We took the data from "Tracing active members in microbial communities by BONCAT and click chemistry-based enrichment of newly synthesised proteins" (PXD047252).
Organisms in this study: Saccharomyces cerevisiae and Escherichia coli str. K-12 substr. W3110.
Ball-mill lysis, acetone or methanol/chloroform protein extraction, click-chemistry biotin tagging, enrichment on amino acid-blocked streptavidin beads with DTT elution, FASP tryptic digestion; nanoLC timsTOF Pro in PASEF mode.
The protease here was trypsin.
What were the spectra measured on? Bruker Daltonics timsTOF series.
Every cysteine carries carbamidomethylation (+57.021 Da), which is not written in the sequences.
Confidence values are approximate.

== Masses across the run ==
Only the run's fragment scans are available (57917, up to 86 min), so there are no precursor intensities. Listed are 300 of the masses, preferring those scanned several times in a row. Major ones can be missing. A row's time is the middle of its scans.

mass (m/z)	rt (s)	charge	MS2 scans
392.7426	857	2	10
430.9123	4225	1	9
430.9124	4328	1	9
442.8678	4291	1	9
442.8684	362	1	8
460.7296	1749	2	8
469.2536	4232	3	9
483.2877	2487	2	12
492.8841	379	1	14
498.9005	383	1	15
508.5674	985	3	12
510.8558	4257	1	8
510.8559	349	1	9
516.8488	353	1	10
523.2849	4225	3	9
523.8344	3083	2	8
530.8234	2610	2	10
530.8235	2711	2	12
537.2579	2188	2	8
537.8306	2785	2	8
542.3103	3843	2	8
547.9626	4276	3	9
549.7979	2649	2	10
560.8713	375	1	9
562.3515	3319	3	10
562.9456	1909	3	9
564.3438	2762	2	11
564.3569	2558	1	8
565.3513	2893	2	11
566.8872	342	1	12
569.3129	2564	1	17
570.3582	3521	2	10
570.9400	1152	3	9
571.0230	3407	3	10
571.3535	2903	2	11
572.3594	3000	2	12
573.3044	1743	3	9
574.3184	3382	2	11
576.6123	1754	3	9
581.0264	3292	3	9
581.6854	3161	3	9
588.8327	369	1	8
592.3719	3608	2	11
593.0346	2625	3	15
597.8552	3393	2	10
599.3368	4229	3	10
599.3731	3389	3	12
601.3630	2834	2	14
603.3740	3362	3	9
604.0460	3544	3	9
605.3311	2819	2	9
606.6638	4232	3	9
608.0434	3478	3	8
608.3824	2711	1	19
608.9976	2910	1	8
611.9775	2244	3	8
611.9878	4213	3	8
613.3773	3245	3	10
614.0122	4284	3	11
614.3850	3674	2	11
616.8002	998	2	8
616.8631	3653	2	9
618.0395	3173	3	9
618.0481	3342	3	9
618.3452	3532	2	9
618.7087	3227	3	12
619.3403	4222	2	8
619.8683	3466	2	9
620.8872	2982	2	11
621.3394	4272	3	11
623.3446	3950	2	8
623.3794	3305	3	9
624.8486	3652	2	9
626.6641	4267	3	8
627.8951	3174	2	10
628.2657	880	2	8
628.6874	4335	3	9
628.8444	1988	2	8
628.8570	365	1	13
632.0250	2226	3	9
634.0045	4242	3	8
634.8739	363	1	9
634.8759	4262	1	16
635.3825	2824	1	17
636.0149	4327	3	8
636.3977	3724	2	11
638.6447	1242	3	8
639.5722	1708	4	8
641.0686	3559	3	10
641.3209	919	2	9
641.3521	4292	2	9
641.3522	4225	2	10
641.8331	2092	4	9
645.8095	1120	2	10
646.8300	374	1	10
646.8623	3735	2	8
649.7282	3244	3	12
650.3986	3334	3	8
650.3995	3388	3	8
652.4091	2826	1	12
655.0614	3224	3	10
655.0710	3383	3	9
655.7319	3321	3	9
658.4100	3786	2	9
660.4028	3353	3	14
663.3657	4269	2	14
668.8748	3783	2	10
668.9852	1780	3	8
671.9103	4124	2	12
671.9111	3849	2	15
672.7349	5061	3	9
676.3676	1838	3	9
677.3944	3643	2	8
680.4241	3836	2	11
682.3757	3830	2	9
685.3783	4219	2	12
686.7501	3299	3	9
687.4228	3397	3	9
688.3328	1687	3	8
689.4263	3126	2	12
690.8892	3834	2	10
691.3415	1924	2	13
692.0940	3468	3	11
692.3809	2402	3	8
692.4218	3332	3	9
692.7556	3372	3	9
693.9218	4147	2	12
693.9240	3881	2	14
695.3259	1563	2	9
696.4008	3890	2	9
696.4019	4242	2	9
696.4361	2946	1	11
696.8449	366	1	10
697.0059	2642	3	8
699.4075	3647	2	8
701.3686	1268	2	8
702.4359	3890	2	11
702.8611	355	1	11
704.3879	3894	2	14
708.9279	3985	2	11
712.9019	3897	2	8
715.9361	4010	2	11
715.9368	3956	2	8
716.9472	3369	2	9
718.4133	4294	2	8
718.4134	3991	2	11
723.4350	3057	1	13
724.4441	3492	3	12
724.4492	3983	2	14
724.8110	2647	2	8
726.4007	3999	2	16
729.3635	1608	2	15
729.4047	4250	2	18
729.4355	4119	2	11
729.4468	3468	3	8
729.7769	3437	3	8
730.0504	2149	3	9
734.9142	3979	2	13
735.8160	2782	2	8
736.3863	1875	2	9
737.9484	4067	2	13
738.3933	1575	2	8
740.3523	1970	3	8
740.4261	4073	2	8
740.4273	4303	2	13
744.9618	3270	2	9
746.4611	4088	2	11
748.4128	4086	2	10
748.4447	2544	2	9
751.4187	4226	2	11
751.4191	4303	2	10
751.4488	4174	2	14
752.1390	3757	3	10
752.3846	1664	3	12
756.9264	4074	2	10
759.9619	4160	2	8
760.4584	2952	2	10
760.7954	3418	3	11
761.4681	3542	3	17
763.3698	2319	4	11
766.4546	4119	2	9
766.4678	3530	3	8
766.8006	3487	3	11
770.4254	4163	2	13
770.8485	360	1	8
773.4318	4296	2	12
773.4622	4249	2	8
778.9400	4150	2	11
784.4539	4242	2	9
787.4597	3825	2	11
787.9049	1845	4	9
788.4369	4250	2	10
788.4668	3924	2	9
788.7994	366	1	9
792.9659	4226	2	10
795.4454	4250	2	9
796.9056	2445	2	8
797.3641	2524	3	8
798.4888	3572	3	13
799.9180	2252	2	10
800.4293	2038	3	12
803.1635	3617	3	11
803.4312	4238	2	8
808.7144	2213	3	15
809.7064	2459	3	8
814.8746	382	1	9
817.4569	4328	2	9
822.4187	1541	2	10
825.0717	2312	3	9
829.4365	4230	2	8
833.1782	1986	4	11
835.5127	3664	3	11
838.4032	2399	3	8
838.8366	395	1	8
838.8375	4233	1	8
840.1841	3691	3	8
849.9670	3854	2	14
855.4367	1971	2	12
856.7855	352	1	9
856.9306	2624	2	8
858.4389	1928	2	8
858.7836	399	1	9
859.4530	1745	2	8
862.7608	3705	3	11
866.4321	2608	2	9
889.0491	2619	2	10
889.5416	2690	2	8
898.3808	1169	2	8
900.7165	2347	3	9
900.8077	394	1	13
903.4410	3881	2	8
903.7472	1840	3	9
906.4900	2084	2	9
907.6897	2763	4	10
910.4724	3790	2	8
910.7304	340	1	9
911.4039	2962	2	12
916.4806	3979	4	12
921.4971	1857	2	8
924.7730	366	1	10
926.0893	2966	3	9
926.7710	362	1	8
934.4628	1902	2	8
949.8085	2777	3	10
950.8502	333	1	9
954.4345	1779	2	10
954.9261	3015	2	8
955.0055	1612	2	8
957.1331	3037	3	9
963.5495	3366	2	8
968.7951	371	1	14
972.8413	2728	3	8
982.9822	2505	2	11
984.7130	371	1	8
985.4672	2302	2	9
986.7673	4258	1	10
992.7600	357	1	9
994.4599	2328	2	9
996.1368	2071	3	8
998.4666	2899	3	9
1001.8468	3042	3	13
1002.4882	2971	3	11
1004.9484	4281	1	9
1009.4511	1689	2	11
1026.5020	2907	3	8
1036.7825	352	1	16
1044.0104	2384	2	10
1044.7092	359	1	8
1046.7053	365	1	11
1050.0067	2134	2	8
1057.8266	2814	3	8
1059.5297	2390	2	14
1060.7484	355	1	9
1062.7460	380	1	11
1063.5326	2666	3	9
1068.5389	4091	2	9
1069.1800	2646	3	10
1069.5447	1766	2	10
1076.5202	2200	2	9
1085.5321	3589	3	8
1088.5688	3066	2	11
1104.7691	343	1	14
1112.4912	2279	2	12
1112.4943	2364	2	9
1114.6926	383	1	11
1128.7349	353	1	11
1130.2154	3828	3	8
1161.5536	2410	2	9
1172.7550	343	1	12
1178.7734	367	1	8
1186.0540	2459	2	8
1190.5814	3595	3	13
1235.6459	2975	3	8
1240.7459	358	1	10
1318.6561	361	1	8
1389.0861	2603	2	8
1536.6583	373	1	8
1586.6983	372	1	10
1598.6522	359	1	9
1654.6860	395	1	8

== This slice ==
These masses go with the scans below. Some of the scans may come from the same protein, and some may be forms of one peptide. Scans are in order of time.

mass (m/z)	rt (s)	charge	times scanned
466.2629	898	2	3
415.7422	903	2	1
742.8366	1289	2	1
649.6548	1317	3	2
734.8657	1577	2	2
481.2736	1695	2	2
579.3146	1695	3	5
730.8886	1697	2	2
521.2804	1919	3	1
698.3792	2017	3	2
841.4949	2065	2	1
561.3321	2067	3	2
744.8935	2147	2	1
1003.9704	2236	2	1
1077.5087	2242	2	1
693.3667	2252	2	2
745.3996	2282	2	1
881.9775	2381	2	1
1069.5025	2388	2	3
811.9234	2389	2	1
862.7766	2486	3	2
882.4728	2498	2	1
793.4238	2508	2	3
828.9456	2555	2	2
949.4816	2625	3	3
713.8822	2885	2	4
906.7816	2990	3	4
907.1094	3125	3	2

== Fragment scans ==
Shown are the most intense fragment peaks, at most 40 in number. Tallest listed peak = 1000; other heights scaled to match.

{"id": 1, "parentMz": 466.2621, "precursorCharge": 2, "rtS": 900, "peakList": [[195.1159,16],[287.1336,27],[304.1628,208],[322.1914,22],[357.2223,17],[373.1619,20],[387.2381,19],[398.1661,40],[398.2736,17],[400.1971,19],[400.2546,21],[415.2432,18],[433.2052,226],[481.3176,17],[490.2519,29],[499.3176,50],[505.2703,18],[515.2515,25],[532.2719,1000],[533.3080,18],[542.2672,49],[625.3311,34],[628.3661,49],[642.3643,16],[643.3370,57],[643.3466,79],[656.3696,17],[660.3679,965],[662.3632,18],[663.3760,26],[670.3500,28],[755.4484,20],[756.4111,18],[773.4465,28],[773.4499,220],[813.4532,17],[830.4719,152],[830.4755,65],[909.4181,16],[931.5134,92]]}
Rank 1: TGLKVEER
ID confidence: very high, 99%
Protein: Elongation factor P-like protein (yeiP, P0A6P0)
Matched peaks: y2-NH3 = 287.1336; y2 = 304.1628; int. GLKV = 398.2736; b4 = 400.2546; y3 = 433.2052; b5-H2O = 481.3176; y4 = 532.2719; b6 = 628.3661; y5-NH3 = 643.3370; y5 = 660.3679; y6 = 773.4499; y7-NH3 = 813.4532; y7 = 830.4719; precursor = 931.5134

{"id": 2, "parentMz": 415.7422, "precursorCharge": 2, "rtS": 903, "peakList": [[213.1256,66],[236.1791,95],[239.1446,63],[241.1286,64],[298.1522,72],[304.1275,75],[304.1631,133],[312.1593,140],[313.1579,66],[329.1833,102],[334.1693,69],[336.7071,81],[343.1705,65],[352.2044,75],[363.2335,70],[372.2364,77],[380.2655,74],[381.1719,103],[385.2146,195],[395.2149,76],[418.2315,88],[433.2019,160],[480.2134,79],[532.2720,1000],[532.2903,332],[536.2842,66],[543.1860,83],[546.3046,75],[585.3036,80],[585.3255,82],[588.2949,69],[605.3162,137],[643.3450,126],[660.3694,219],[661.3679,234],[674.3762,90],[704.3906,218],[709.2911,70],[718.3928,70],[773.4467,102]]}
Against scan 1, the neutral mass is about 101.04 Da lighter. Recurring here: that scan's y2, y3, y4, y5 and y6.
Rank 1: GLKVEER
ID confidence: very high, 99%
Protein: Elongation factor P-like protein (yeiP, P0A6P0)
Matched peaks: y2 = 304.1631; b4-H2O = 380.2655; y3 = 433.2019; y4 = 532.2720; y5-NH3 = 643.3450; y5 = 660.3694; y6 = 773.4467

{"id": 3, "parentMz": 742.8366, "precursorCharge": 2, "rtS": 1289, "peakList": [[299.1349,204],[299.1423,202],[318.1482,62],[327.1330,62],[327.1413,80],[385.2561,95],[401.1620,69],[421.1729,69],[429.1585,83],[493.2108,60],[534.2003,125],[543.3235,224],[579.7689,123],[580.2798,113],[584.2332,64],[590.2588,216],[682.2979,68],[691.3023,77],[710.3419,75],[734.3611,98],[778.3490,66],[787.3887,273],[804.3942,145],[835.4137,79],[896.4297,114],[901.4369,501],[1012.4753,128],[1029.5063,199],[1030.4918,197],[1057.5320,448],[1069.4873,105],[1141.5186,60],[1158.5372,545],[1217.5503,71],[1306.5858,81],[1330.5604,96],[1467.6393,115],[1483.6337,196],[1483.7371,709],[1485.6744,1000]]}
Rank 1: YYEQNDESALPR
ID confidence: very high, 99%
Protein: Dihydroxy-acid dehydratase (ilvD, Q8XAV1)
Matched peaks: a2 = 299.1423; b2 = 327.1330; y3 = 385.2561; int. YEQ = 421.1729; y5 = 543.3235; y10^2 = 579.7689; b4 = 584.2332; y7 = 787.3887; y8 = 901.4369; y9-NH3 = 1012.4753; y9 = 1029.5063; y10-NH3 = 1141.5186; y10 = 1158.5372

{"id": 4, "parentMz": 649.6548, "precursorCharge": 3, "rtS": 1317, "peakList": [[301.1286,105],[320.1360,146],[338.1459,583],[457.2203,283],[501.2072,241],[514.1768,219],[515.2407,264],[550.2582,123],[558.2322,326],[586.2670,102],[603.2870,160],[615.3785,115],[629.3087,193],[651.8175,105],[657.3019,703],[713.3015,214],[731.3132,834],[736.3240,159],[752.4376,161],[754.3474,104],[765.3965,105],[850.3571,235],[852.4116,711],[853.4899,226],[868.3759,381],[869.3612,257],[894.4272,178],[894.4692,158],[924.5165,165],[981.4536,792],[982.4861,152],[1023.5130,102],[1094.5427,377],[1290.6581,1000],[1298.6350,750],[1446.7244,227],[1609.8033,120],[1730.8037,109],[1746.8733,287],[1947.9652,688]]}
Rank 1: AEHYGVPVILHTDHCAK
ID confidence: very high, 99%
Protein: Fructose-bisphosphate aldolase class 2 (fbaA, P0AB72)
Matched peaks: int. HY = 301.1286; b3-H2O = 320.1360; b3 = 338.1459; int. HYGV = 457.2203; b4 = 501.2072; y4 = 515.2407; b5 = 558.2322; b6 = 657.3019; y6-H2O = 713.3015; y6 = 731.3132; b7 = 754.3474; y7-H2O = 850.3571; y7 = 868.3759; y8 = 981.4536; y9 = 1094.5427; y11 = 1290.6581; y13 = 1446.7244; y14 = 1609.8033; y15 = 1746.8733

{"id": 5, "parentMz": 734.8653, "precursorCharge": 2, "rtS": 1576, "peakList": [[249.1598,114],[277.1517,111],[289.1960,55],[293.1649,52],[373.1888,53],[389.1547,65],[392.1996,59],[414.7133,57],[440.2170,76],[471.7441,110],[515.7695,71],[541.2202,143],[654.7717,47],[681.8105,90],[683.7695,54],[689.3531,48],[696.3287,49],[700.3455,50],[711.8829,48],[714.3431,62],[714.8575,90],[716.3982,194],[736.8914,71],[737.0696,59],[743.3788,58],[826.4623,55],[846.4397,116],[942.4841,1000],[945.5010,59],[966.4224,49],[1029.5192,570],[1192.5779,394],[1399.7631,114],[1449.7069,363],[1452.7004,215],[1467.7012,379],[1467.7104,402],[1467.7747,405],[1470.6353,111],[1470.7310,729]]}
Rank 1: YLYSPEGQEIAAK
ID confidence: high, 90%
Protein: Sulfate-binding protein (sbp, P0AG78)
Matched peaks: a2 = 249.1598; b2 = 277.1517; y8-NH3^2 = 414.7133; b3 = 440.2170; y9^2 = 471.7441; int. PEGQE = 541.2202; y7 = 716.3982; y9 = 942.4841; y10 = 1029.5192; y11 = 1192.5779

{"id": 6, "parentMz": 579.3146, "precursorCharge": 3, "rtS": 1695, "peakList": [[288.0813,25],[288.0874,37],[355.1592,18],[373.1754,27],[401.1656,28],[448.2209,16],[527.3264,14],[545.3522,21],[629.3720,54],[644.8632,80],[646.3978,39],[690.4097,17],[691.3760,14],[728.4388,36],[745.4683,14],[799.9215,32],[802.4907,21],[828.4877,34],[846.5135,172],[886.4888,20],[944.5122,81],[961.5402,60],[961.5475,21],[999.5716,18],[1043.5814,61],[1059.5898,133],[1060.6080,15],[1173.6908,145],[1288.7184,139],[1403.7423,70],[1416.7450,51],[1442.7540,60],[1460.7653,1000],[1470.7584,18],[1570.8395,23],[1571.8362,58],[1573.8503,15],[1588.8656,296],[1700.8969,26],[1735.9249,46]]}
Rank 1: FKGDDIVDTVTLTRR
ID confidence: very high, 99%
Protein: Elongation factor P-like protein (yeiP, P0A6P0)
Matched peaks: int. GDD = 288.0813; int. GDDI = 401.1656; b4 = 448.2209; y4 = 545.3522; y5-NH3 = 629.3720; y11^2 = 644.8632; y5 = 646.3978; y6-NH3 = 728.4388; y6 = 745.4683; y7 = 846.5135; y8-NH3 = 944.5122; y8 = 961.5402; y9-NH3 = 1043.5814; y9 = 1060.6080; y10 = 1173.6908; y11 = 1288.7184; y12 = 1403.7423; y13-H2O = 1442.7540; y13 = 1460.7653; y14-H2O = 1570.8395; y14-NH3 = 1571.8362; y14 = 1588.8656; precursor = 1735.9249

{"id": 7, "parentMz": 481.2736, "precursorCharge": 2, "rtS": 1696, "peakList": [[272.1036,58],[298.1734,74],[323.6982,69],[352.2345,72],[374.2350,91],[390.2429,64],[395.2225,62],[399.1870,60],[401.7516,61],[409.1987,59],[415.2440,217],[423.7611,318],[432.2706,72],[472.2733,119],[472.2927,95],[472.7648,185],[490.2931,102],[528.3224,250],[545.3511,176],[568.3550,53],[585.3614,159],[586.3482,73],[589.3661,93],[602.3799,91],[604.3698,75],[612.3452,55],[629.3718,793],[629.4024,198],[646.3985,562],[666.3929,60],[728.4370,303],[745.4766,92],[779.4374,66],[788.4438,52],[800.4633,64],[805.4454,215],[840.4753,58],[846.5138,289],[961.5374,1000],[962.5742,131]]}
Against scan 6, this peptide measures about 774.39 Da lighter. Shared peaks include that scan's y4, y5 and y7.
Rank 1: DTVTLTRR
ID confidence: very high, 99%
Protein: Elongation factor P-like protein (yeiP, P0A6P0)
Matched peaks: b4-H2O = 399.1870; y3-NH3 = 415.2440; y7^2 = 423.7611; y3 = 432.2706; precursor-H2O^2 = 472.2733; precursor-NH3^2 = 472.7648; y4-NH3 = 528.3224; y4 = 545.3511; y5-NH3 = 629.3718; y5 = 646.3985; y6-NH3 = 728.4370; y7 = 846.5138; precursor = 961.5374

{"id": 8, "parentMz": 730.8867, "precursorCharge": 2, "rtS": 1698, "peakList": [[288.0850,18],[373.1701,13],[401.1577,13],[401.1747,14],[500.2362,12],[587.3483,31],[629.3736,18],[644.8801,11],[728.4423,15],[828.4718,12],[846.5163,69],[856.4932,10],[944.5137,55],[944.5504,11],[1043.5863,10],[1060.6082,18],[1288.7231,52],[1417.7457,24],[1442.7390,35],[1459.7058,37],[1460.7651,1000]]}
Relative to scan 6, this peptide measures about 275.16 Da lighter. Shared peaks include that scan's y7, y9 and y11.
Rank 1: GDDIVDTVTLTRR
ID confidence: high, 90%
Protein: Elongation factor P-like protein (yeiP, P0A6P0)
Matched peaks: b3 = 288.0850; a4 = 373.1701; b4 = 401.1747; b5 = 500.2362; y10^2 = 587.3483; y5-NH3 = 629.3736; y6-NH3 = 728.4423; y7 = 846.5163; y8-NH3 = 944.5137; y9-NH3 = 1043.5863; y9 = 1060.6082; y11 = 1288.7231; precursor = 1460.7651

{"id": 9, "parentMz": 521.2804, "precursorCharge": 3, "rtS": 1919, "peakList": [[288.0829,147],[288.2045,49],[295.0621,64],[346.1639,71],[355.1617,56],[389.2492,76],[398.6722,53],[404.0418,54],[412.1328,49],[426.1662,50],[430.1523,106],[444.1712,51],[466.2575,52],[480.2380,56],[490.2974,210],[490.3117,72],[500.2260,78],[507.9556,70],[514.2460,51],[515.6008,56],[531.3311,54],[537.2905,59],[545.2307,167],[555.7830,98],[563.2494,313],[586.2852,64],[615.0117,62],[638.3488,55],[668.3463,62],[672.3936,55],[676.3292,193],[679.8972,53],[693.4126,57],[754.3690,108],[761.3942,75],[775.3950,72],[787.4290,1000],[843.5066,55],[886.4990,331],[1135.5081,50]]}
Rank 1: FKGDDIVDT[-18.0106]VTLTR
ID confidence: very low, 35%
Close rivals: something else (moderate, 65%)
Protein: Elongation factor P-like protein (yeiP, P0A6P0), if the peptide is right
Matched peaks: int. GDD = 288.0829; y3 = 389.2492; y4 = 490.2974; precursor-NH3^3 = 515.6008; b5-H2O = 545.2307; b5 = 563.2494; y6 = 672.3936; b6 = 676.3292; b7 = 775.3950; y7 = 787.4290; y8 = 886.4990

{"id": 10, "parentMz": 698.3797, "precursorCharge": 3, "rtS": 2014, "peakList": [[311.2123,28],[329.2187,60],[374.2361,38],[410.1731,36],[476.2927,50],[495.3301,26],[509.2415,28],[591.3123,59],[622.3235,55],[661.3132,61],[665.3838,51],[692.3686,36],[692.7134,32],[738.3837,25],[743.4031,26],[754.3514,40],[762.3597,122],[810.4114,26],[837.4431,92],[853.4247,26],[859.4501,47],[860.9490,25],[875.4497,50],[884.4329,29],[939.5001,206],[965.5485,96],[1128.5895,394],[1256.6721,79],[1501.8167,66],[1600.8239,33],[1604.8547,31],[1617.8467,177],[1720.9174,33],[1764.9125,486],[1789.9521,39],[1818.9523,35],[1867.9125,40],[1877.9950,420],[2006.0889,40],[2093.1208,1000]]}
Rank 1: SKIFDFVKPGVITGDDVQK
ID confidence: very high, 99%
Protein: Fructose-bisphosphate aldolase class 2 (fbaA, P0AB72)
Matched peaks: b3-H2O = 311.2123; b3 = 329.2187; y3 = 374.2361; int. FDF = 410.1731; b4 = 476.2927; int. FDFV = 509.2415; b5 = 591.3123; y6 = 661.3132; precursor-H2O^3 = 692.3686; precursor-NH3^3 = 692.7134; b6 = 738.3837; y14-NH3^2 = 743.4031; y7 = 762.3597; b7 = 837.4431; y8 = 875.4497; y17^2 = 939.5001; b8 = 965.5485; y11 = 1128.5895; y12 = 1256.6721; y15-NH3 = 1600.8239; b15 = 1604.8547; y15 = 1617.8467; y16 = 1764.9125; b17 = 1818.9523; y17 = 1877.9950; y18 = 2006.0889; precursor = 2093.1208

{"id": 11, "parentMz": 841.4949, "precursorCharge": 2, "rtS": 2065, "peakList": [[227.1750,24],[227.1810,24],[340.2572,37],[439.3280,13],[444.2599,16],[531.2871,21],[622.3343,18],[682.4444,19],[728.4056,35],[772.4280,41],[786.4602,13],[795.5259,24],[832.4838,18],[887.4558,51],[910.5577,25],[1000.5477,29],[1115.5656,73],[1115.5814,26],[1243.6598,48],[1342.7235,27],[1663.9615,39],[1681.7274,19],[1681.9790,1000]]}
Rank 1: LLLVKDIDIQSPTAR
ID confidence: very high, 99%
Protein: Elongation factor P-like protein (yeiP, P0A6P0)
Matched peaks: b2 = 227.1750; b3 = 340.2572; b4 = 439.3280; y4 = 444.2599; y5 = 531.2871; y11^2 = 622.3343; b6 = 682.4444; y13^2 = 728.4056; y7 = 772.4280; b7 = 795.5259; precursor-H2O^2 = 832.4838; y8 = 887.4558; b8 = 910.5577; y9 = 1000.5477; y10 = 1115.5656; y11 = 1243.6598; y12 = 1342.7235; precursor = 1681.9790

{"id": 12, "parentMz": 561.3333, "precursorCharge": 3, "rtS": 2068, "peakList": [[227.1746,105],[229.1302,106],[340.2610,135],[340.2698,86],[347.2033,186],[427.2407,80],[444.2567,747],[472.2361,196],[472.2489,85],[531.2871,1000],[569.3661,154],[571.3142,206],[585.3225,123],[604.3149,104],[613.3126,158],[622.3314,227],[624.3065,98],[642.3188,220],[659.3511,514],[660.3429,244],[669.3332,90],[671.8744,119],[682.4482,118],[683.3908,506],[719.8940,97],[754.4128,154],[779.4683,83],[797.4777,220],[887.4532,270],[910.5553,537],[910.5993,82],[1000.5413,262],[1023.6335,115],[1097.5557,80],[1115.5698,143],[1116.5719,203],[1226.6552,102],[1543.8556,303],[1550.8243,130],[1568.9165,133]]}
Same neutral mass as scan 11, in a different charge state and at about the same time. Shared peaks include scan 11's b6, b8, y4, y5, y8, y9, y10 and y11^2.
Rank 1: LLLVKDIDIQSPTAR
ID confidence: very high, 99%
Protein: Elongation factor P-like protein (yeiP, P0A6P0)
Matched peaks: b2 = 227.1746; y2-NH3 = 229.1302; b3 = 340.2610; y3 = 347.2033; y4 = 444.2567; int. KDID = 472.2361; y5 = 531.2871; y11^2 = 622.3314; y6-NH3 = 642.3188; y6 = 659.3511; y12^2 = 671.8744; b6 = 682.4482; y13-NH3^2 = 719.8940; y7-H2O = 754.4128; y8 = 887.4532; b8 = 910.5553; y9 = 1000.5413; b9 = 1023.6335; y10-H2O = 1097.5557; y10 = 1115.5698; y11-NH3 = 1226.6552; y14 = 1568.9165

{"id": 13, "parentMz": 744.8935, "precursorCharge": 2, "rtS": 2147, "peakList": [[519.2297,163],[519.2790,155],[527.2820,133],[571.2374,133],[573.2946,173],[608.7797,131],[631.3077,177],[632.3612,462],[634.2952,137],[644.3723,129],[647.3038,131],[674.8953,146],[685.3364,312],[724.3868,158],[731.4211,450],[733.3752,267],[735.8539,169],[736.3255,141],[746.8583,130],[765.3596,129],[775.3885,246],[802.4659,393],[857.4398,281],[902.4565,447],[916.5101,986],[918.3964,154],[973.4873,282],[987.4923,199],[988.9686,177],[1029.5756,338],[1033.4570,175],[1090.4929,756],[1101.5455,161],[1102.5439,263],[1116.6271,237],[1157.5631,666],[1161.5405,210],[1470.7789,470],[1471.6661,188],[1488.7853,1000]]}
Rank 1: VGTDSINAVLETAAK
ID confidence: very high, 99%
Protein: Fructose-bisphosphate aldolase class 2 (fbaA, P0AB72)
Matched peaks: y5 = 519.2790; b6 = 573.2946; y6 = 632.3612; y7 = 731.4211; y8 = 802.4659; b9 = 857.4398; y9 = 916.5101; y10 = 1029.5756; y11 = 1116.6271; precursor = 1488.7853

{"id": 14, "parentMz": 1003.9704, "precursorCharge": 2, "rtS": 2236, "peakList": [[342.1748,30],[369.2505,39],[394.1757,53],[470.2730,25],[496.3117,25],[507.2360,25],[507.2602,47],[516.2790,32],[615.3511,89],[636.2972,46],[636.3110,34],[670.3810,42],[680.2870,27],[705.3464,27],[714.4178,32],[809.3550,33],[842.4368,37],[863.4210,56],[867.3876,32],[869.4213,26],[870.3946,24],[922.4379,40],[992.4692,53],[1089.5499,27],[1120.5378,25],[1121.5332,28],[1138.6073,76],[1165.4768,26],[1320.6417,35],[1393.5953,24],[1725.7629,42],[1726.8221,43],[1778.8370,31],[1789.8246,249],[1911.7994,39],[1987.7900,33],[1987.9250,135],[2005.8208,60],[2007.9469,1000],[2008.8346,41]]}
Rank 1: IDLSEESLQENIEICSK
ID confidence: high, 90%
Protein: Fructose-bisphosphate aldolase class 2 (fbaA, P0AB72)
Matched peaks: y3 = 394.1757; y4 = 507.2602; y5 = 636.2972; y7 = 863.4210; b8-H2O = 869.4213; y8 = 992.4692; y9 = 1120.5378; y9+i = 1121.5332; y11 = 1320.6417; y15 = 1778.8370

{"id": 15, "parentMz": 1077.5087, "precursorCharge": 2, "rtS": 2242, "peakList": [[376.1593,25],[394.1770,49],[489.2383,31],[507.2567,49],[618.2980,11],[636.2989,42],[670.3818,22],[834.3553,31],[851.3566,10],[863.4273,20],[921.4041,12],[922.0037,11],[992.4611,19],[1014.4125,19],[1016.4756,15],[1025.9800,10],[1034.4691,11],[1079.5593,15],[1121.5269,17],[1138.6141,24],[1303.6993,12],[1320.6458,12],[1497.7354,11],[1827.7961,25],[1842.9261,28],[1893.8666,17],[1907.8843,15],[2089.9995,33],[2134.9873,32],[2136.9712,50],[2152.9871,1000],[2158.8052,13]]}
Compared with scan 14, this peptide measures about 147.08 Da heavier. Shared peaks include that scan's y3, y4, y5, y7, y8 and y11.
Rank 1: M[+15.9949]IDLSEESLQENIEICSK
ID confidence: high, 90%
Protein: Fructose-bisphosphate aldolase class 2 (fbaA, P0AB72)
Matched peaks: b3 = 376.1593; y3 = 394.1770; b4 = 489.2383; y4 = 507.2567; y5-H2O = 618.2980; y5 = 636.2989; b7 = 834.3553; y7 = 863.4273; b8 = 921.4041; y8 = 992.4611; b9-H2O = 1016.4756; b9 = 1034.4691; y11 = 1320.6458; y16 = 1893.8666

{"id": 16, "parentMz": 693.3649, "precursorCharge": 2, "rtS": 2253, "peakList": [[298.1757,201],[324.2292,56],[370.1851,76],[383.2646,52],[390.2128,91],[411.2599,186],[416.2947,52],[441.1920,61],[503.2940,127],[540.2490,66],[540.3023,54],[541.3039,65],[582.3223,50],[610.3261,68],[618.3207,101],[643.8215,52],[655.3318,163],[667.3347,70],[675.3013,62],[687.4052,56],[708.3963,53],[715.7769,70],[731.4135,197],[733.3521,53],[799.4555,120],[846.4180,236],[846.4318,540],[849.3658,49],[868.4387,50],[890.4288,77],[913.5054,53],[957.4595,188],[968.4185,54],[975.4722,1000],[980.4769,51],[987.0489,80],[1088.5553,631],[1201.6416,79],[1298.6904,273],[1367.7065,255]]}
Rank 1: SPLLEDIDLSGAR
ID confidence: very high, 99%
Protein: Cell division protein FtsZ (ftsZ, P0A9A8)
Matched peaks: b3 = 298.1757; int. PLL = 324.2292; a4 = 383.2646; y4 = 390.2128; b4 = 411.2599; y5 = 503.2940; b5 = 540.3023; y6 = 618.3207; b6 = 655.3318; y8 = 846.4318; y9-H2O = 957.4595; y9 = 975.4722; y10 = 1088.5553; y11 = 1201.6416; y12 = 1298.6904

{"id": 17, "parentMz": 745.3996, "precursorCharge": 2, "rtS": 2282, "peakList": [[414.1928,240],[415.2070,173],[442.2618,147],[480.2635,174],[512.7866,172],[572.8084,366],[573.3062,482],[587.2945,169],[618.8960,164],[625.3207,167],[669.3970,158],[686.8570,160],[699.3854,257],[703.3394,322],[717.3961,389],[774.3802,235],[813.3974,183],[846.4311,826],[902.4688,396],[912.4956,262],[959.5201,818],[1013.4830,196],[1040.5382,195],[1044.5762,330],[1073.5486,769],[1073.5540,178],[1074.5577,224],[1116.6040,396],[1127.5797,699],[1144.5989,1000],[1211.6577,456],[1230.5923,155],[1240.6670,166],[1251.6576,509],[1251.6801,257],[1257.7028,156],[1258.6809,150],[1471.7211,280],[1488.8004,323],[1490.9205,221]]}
Rank 1: LEKAFQELNAIDV
ID confidence: very high, 99%
Protein: Fructose-bisphosphate aldolase class 2 (fbaA, P0AB72)
Matched peaks: b7-NH3^2 = 415.2070; b4 = 442.2618; b8^2 = 480.2635; b10^2 = 572.8084; b10^2+i = 573.3062; b12^2 = 686.8570; b6-H2O = 699.3854; b6 = 717.3961; b7 = 846.4311; b8 = 959.5201; b9 = 1073.5540; b9+i = 1074.5577; a10 = 1116.6040; b10-NH3 = 1127.5797; b10 = 1144.5989; b11-NH3 = 1240.6670; b11 = 1257.7028

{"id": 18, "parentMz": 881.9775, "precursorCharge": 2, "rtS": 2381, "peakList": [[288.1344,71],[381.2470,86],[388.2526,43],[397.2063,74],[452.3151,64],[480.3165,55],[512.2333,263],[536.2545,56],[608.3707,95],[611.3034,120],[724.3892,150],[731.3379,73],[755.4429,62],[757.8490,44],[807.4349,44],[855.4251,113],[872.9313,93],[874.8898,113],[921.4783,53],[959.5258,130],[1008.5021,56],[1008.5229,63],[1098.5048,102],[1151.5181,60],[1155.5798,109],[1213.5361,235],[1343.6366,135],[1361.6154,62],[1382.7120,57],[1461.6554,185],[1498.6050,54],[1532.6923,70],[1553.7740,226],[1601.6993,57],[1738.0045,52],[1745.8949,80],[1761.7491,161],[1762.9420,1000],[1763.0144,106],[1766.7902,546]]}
Rank 1: APVIVQFSNGGASFIAGK
ID confidence: high, 90%
Protein: Fructose-bisphosphate aldolase class 2 (fbaA, P0AB72)
Matched peaks: b4 = 381.2470; y4 = 388.2526; b5 = 480.3165; b6 = 608.3707; b7 = 755.4429; y9 = 807.4349; y10 = 921.4783; y11 = 1008.5021; y12 = 1155.5798; y14 = 1382.7120; precursor = 1762.9420

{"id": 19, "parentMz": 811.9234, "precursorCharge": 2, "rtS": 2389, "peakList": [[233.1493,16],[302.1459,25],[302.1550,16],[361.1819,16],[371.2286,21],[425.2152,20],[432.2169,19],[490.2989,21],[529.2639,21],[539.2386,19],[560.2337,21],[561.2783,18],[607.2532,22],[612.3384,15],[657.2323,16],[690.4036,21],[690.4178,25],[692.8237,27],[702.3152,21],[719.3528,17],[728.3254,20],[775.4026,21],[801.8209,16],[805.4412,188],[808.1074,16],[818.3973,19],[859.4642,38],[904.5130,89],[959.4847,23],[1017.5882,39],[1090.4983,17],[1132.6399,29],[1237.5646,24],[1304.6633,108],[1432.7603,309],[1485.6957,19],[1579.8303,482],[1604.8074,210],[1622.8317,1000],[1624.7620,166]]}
Rank 1: [+43.0058]-FKGDDIVDTVTLTR
ID confidence: high, 85%
Close rivals: something else (very low, 15%)
Protein: Elongation factor P-like protein (yeiP, P0A6P0)
Matched peaks: b2-NH3 = 302.1459; y4 = 490.2989; y6 = 690.4178; b6-NH3 = 702.3152; y7 = 805.4412; b7 = 818.3973; y8 = 904.5130; y9 = 1017.5882; y10 = 1132.6399; y12 = 1304.6633; y13 = 1432.7603; precursor = 1622.8317

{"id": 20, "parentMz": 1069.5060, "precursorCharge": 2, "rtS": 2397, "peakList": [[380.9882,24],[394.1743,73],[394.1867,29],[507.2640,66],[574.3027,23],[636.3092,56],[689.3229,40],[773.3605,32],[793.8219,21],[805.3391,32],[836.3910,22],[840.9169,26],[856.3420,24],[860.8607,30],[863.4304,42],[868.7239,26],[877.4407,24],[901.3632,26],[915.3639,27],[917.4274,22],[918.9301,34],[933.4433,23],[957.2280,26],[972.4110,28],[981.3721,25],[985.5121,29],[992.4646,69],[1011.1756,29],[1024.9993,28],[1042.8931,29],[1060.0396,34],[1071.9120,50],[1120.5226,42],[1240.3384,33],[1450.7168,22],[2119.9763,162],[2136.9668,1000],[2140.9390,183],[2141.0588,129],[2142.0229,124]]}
Relative to scan 15, the neutral mass is about 16.01 Da lighter. Recurring here: scan 15's y3, y4, y5, y7 and y8.
Rank 1: MIDLSEESLQENIEICSK
ID confidence: high, 90%
Protein: Fructose-bisphosphate aldolase class 2 (fbaA, P0AB72)
Matched peaks: y3 = 394.1743; y4 = 507.2640; y5 = 636.3092; b6 = 689.3229; y7 = 863.4304; y8 = 992.4646; y9 = 1120.5226

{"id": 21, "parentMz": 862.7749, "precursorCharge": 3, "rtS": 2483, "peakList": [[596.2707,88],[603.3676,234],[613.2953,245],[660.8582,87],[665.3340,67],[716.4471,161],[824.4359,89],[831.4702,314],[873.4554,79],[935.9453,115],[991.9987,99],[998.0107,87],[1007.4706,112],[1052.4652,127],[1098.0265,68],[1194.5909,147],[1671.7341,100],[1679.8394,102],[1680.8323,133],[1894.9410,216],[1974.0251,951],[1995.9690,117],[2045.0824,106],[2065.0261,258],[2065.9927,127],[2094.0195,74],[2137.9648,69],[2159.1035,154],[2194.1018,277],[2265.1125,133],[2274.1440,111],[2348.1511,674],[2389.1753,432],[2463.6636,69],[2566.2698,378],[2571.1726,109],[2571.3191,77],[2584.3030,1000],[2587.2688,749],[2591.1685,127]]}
Rank 1: VVNDNAPQTAKEPDYLDIPAFLR
ID confidence: high, 90%
Protein: Cell division protein FtsZ (ftsZ, P0A9A8)
Matched peaks: b6-NH3 = 596.2707; y5 = 603.3676; b6 = 613.2953; y6 = 716.4471; y14^2 = 824.4359; y7 = 831.4702; b17^2 = 935.9453; y21^2 = 1194.5909; y17 = 1974.0251; y18 = 2045.0824; y19 = 2159.1035; y20 = 2274.1440

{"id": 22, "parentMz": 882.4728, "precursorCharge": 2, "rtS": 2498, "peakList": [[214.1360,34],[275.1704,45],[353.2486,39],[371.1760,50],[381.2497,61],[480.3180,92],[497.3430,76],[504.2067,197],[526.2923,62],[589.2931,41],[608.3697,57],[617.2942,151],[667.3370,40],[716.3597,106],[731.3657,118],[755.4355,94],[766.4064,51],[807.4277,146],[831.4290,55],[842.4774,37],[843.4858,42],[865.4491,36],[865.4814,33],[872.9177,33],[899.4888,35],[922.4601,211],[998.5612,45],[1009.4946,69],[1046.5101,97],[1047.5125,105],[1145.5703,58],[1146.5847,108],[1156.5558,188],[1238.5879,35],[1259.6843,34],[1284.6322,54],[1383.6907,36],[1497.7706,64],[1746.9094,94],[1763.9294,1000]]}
Relative to scan 18, this peptide measures about 0.99 Da heavier. Recurring here: that scan's b4, b5, b6, b7 and y9. Shifted by that mass: scan 18's y10 to 922.4601, y11 to 1009.4946, y12 to 1156.5558, y14 to 1383.6907.
Rank 1: APVIVQFSN[+0.9840]GGASFIAGK
ID confidence: high, 90%
Protein: Fructose-bisphosphate aldolase class 2 (fbaA, P0AB72)
Matched peaks: y3 = 275.1704; b4 = 381.2497; b5 = 480.3180; b6 = 608.3697; b7 = 755.4355; y9 = 807.4277; b8 = 842.4774; y10 = 922.4601; y11 = 1009.4946; y12 = 1156.5558; y13 = 1284.6322; y14 = 1383.6907; precursor = 1763.9294

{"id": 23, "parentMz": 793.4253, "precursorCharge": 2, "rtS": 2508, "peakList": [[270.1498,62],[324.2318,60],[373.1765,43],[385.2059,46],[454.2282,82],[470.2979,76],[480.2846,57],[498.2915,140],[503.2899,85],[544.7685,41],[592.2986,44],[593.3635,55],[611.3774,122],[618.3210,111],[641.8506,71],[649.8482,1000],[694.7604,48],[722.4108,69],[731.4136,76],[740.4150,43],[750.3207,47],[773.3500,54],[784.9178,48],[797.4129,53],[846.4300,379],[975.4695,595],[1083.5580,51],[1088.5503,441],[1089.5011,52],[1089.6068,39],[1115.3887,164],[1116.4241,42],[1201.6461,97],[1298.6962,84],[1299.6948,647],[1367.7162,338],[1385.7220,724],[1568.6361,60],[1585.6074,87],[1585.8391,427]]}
Against scan 16, the neutral mass is about 200.12 Da heavier. Shared peaks include scan 16's y5, y6, y8, y9, y10, y11 and y12. Shifted by that mass: that scan's b3 to 498.2915 (b5 here), b4 to 611.3774 (b6 here), b5 to 740.4150 (b7 here).
Rank 1: ISSPLLEDIDLSGAR
ID confidence: very high, 99%
Protein: Cell division protein FtsZ (ftsZ, P0A9A8)
Matched peaks: b3-H2O = 270.1498; y4-NH3 = 373.1765; b4 = 385.2059; a5 = 470.2979; b5-H2O = 480.2846; b5 = 498.2915; y5 = 503.2899; b6-H2O = 593.3635; b6 = 611.3774; y6 = 618.3210; y12^2 = 649.8482; b7-H2O = 722.4108; y7 = 731.4136; b7 = 740.4150; precursor-NH3^2 = 784.9178; y8 = 846.4300; y9 = 975.4695; b10 = 1083.5580; y10 = 1088.5503; y11 = 1201.6461; y12 = 1298.6962; y13-H2O = 1367.7162; y13 = 1385.7220; precursor = 1585.8391

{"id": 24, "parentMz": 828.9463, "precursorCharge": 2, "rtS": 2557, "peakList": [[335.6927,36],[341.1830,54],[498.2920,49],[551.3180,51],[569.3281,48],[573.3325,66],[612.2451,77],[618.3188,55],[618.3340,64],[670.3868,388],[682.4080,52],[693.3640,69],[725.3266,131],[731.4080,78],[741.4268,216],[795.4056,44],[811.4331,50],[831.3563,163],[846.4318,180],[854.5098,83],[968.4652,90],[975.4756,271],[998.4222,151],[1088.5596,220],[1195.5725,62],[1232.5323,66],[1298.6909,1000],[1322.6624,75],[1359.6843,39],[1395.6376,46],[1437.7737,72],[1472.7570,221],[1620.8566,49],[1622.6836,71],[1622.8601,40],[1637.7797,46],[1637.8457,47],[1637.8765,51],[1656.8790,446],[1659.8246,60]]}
Compared with scan 23, the neutral mass is about 71.04 Da heavier. Shared peaks include scan 23's y6, y7, y8, y9, y10 and y12. Shifted by that mass: scan 23's b5 to 569.3281 (b6 here), b6 to 682.4080 (b7 here).
Rank 1: AISSPLLEDIDLSGAR
ID confidence: very high, 99%
Protein: Cell division protein FtsZ (ftsZ, P0A9A8)
Matched peaks: b4-H2O = 341.1830; b6-H2O = 551.3180; b6 = 569.3281; y6 = 618.3188; b7 = 682.4080; y13^2 = 693.3640; y7 = 731.4080; y8 = 846.4318; y9 = 975.4756; y10 = 1088.5596; y12 = 1298.6909; y14 = 1472.7570; precursor = 1656.8790

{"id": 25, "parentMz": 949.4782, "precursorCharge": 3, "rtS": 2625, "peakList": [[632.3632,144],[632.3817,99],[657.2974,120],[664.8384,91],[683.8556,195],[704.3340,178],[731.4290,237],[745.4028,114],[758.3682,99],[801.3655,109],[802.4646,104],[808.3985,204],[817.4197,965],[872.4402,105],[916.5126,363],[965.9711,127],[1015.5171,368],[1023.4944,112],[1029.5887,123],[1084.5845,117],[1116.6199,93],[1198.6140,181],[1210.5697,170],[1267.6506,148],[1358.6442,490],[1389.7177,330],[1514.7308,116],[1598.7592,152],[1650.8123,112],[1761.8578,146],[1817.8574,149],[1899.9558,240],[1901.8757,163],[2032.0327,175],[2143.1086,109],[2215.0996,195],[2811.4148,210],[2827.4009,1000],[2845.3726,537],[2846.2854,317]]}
Relative to scan 13, the neutral mass is about 1357.64 Da heavier. Shared peaks include that scan's y6, y7, y8, y9, y10 and y11. Shifted by that mass: that scan's b9 to 2215.0996 (b21 here).
Rank 1: KENNFALPAVNCVGTDSINAVLETAAK
ID confidence: very high, 99%
Protein: Fructose-bisphosphate aldolase class 2 (fbaA, P0AB72)
Matched peaks: y6 = 632.3632; b6 = 704.3340; y7 = 731.4290; y8 = 802.4646; b15^2 = 808.3985; b7 = 817.4197; y9 = 916.5126; b18^2 = 965.9711; y20^2 = 1015.5171; y10 = 1029.5887; b10 = 1084.5845; y11 = 1116.6199; b11 = 1198.6140; b12 = 1358.6442; y14 = 1389.7177; b14 = 1514.7308; b15-NH3 = 1598.7592; b17 = 1817.8574; y21 = 2143.1086; b21 = 2215.0996

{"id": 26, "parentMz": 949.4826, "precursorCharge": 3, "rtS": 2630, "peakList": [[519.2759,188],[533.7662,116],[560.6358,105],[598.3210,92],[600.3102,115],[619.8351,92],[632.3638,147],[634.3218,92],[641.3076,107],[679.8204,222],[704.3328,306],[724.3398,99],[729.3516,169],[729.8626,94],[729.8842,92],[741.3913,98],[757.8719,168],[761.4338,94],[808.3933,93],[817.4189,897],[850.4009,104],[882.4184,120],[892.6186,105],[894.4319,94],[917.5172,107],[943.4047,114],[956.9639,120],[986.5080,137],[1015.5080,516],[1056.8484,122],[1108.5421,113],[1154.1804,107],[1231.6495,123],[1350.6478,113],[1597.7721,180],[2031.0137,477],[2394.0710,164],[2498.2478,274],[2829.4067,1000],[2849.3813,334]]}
Same precursor as scan 25 and at about the same time. Recurring here: scan 25's b6, b7, b15^2, y6 and y20^2.
Rank 1: KENNFALPAVNCVGTDSINAVLETAAK
ID confidence: high, 90%
Protein: Fructose-bisphosphate aldolase class 2 (fbaA, P0AB72)
Matched peaks: y5 = 519.2759; y6 = 632.3638; int. PAVNCV = 641.3076; b12^2 = 679.8204; b6 = 704.3328; b13^2 = 729.3516; b14^2 = 757.8719; b15^2 = 808.3933; b7 = 817.4189; b18-H2O^2 = 956.9639; y20^2 = 1015.5080; y12 = 1231.6495; b26^2 = 1350.6478; b15-H2O = 1597.7721

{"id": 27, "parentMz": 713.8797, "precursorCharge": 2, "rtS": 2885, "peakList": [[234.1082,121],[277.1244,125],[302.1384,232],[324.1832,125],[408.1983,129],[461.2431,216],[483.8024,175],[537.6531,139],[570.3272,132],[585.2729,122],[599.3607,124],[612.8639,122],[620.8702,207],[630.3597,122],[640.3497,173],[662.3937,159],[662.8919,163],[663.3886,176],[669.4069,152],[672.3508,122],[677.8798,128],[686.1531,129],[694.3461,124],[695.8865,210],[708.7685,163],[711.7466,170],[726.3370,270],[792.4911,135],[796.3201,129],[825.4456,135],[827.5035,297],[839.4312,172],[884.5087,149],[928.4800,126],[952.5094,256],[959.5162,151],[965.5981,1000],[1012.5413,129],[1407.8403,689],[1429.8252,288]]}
Rank 1: SDVPQGAAILGAISGA
ID confidence: moderate, 80%
Close rivals: something else (very low, 20%)
Protein: Fructose-bisphosphate aldolase class 2 (fbaA, P0AB72), if the peptide is right
Matched peaks: y3 = 234.1082; b3 = 302.1384; y7-H2O = 570.3272; b8 = 726.3370; b9 = 839.4312; b10 = 952.5094

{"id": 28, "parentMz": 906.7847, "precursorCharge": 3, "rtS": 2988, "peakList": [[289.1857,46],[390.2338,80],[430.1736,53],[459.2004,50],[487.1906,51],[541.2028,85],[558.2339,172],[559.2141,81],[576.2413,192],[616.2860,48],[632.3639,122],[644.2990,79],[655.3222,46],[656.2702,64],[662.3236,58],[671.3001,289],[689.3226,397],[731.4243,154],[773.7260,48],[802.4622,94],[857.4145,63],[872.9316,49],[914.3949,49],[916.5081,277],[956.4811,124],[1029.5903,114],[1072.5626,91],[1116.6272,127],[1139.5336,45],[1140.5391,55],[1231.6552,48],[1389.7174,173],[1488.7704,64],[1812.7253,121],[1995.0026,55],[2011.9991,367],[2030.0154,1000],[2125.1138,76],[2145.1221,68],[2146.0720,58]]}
Relative to scan 25, this peptide measures about 128.08 Da lighter. Shared peaks include that scan's y6, y7, y8, y9, y10, y11 and y14. Shifted by that mass: that scan's b6 to 576.2413 (b5 here), b7 to 689.3226 (b6 here).
Rank 1: ENNFALPAVNCVGTDSINAVLETAAK
ID confidence: very high, 99%
Protein: Fructose-bisphosphate aldolase class 2 (fbaA, P0AB72)
Matched peaks: y3 = 289.1857; y4 = 390.2338; b4-H2O = 487.1906; b5-H2O = 558.2339; b5-NH3 = 559.2141; b5 = 576.2413; y6 = 632.3639; b6 = 689.3226; y7 = 731.4243; y8 = 802.4622; b8 = 857.4145; y17-H2O^2 = 872.9316; y9 = 916.5081; b9 = 956.4811; y10 = 1029.5903; y11 = 1116.6272; y12 = 1231.6552; y14 = 1389.7174; y15 = 1488.7704; y20-H2O = 2011.9991; y20 = 2030.0154; y21-H2O = 2125.1138

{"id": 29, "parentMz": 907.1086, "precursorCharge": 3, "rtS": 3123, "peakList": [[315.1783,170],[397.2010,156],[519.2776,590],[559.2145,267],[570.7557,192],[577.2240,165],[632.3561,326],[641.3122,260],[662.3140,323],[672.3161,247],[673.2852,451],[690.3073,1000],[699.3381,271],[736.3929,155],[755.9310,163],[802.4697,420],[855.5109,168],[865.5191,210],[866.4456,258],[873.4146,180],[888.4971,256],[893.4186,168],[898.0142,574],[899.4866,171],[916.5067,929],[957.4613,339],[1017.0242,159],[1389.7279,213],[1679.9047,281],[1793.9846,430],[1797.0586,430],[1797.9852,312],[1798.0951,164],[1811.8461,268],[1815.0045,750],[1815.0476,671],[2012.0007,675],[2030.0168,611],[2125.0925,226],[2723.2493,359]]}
Rank 1: ENN[+0.9840]FALPAVNCVGTDSINAVLETAAK
ID confidence: low, 45%
Close rivals: EN[+0.9840]NFALPAVNCVGTDSINAVLETAAK (low, 40%); something else (very low, 15%)
Protein: Fructose-bisphosphate aldolase class 2 (fbaA, P0AB72)
Matched peaks (first sequence): y5 = 519.2776; b5-H2O = 559.2145; b5 = 577.2240; y6 = 632.3561; a6 = 662.3140; b6-NH3 = 673.2852; b6 = 690.3073; y15-NH3^2 = 736.3929; y8 = 802.4697; y17-NH3^2 = 873.4146; y9-NH3 = 899.4866; y9 = 916.5067; b9 = 957.4613; y14 = 1389.7279; y20-H2O = 2012.0007; y20 = 2030.0168; y21-H2O = 2125.0925

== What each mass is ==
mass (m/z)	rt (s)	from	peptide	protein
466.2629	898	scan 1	TGLKVEER	yeiP
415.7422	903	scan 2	GLKVEER	yeiP
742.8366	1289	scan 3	YYEQNDESALPR	ilvD
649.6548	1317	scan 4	AEHYGVPVILHTDHCAK	fbaA
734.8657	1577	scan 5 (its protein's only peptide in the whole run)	YLYSPEGQEIAAK	sbp (rests on one peptide)
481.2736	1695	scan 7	DTVTLTRR	yeiP
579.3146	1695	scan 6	FKGDDIVDTVTLTRR	yeiP
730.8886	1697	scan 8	GDDIVDTVTLTRR	yeiP
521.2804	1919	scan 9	FKGDDIVDT[-18.0106]VTLTR (only a guess)	yeiP, if the peptide is right
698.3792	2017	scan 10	SKIFDFVKPGVITGDDVQK	fbaA
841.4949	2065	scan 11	LLLVKDIDIQSPTAR	yeiP
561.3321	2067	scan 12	LLLVKDIDIQSPTAR	yeiP
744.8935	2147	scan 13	VGTDSINAVLETAAK	fbaA
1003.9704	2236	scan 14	IDLSEESLQENIEICSK	fbaA
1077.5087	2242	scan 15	M[+15.9949]IDLSEESLQENIEICSK	fbaA
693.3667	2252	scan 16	SPLLEDIDLSGAR	ftsZ
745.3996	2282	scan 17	LEKAFQELNAIDV	fbaA
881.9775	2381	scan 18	APVIVQFSNGGASFIAGK	fbaA
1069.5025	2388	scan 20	MIDLSEESLQENIEICSK	fbaA
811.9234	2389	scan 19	[+43.0058]-FKGDDIVDTVTLTR	yeiP
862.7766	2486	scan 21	VVNDNAPQTAKEPDYLDIPAFLR	ftsZ
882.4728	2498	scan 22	APVIVQFSN[+0.9840]GGASFIAGK	fbaA
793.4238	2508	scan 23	ISSPLLEDIDLSGAR	ftsZ
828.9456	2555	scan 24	AISSPLLEDIDLSGAR	ftsZ
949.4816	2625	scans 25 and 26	KENNFALPAVNCVGTDSINAVLETAAK	fbaA
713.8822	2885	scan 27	SDVPQGAAILGAISGA (uncertain)	fbaA, if the peptide is right
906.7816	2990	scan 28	ENNFALPAVNCVGTDSINAVLETAAK	fbaA
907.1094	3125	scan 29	ENN[+0.9840]FALPAVNCVGTDSINAVLETAAK (site uncertain)	fbaA

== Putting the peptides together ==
- Scans 1, 2, 6, 7, 8, 11, 12 and 19: 7 peptides of Elongation factor P-like protein (yeiP, P0A6P0). These scans cover residues 19-33 and 48-70 of its 190 residues. Scan 9 may belong here too.
- Scans 4, 10, 13, 14, 15, 17, 18, 20, 22, 25, 26, 28 and 29: 9 peptides of Fructose-bisphosphate aldolase class 2 (fbaA, P0AB72). These scans cover residues 2-20, 26-52, 55-72, 98-114, 143-160 and 346-358 of its 359 residues. Scan 27 may belong here too.
- Scans 16, 21, 23 and 24: 4 peptides of Cell division protein FtsZ (ftsZ, P0A9A8). These scans cover residues 243-258 and 357-379 of its 383 residues.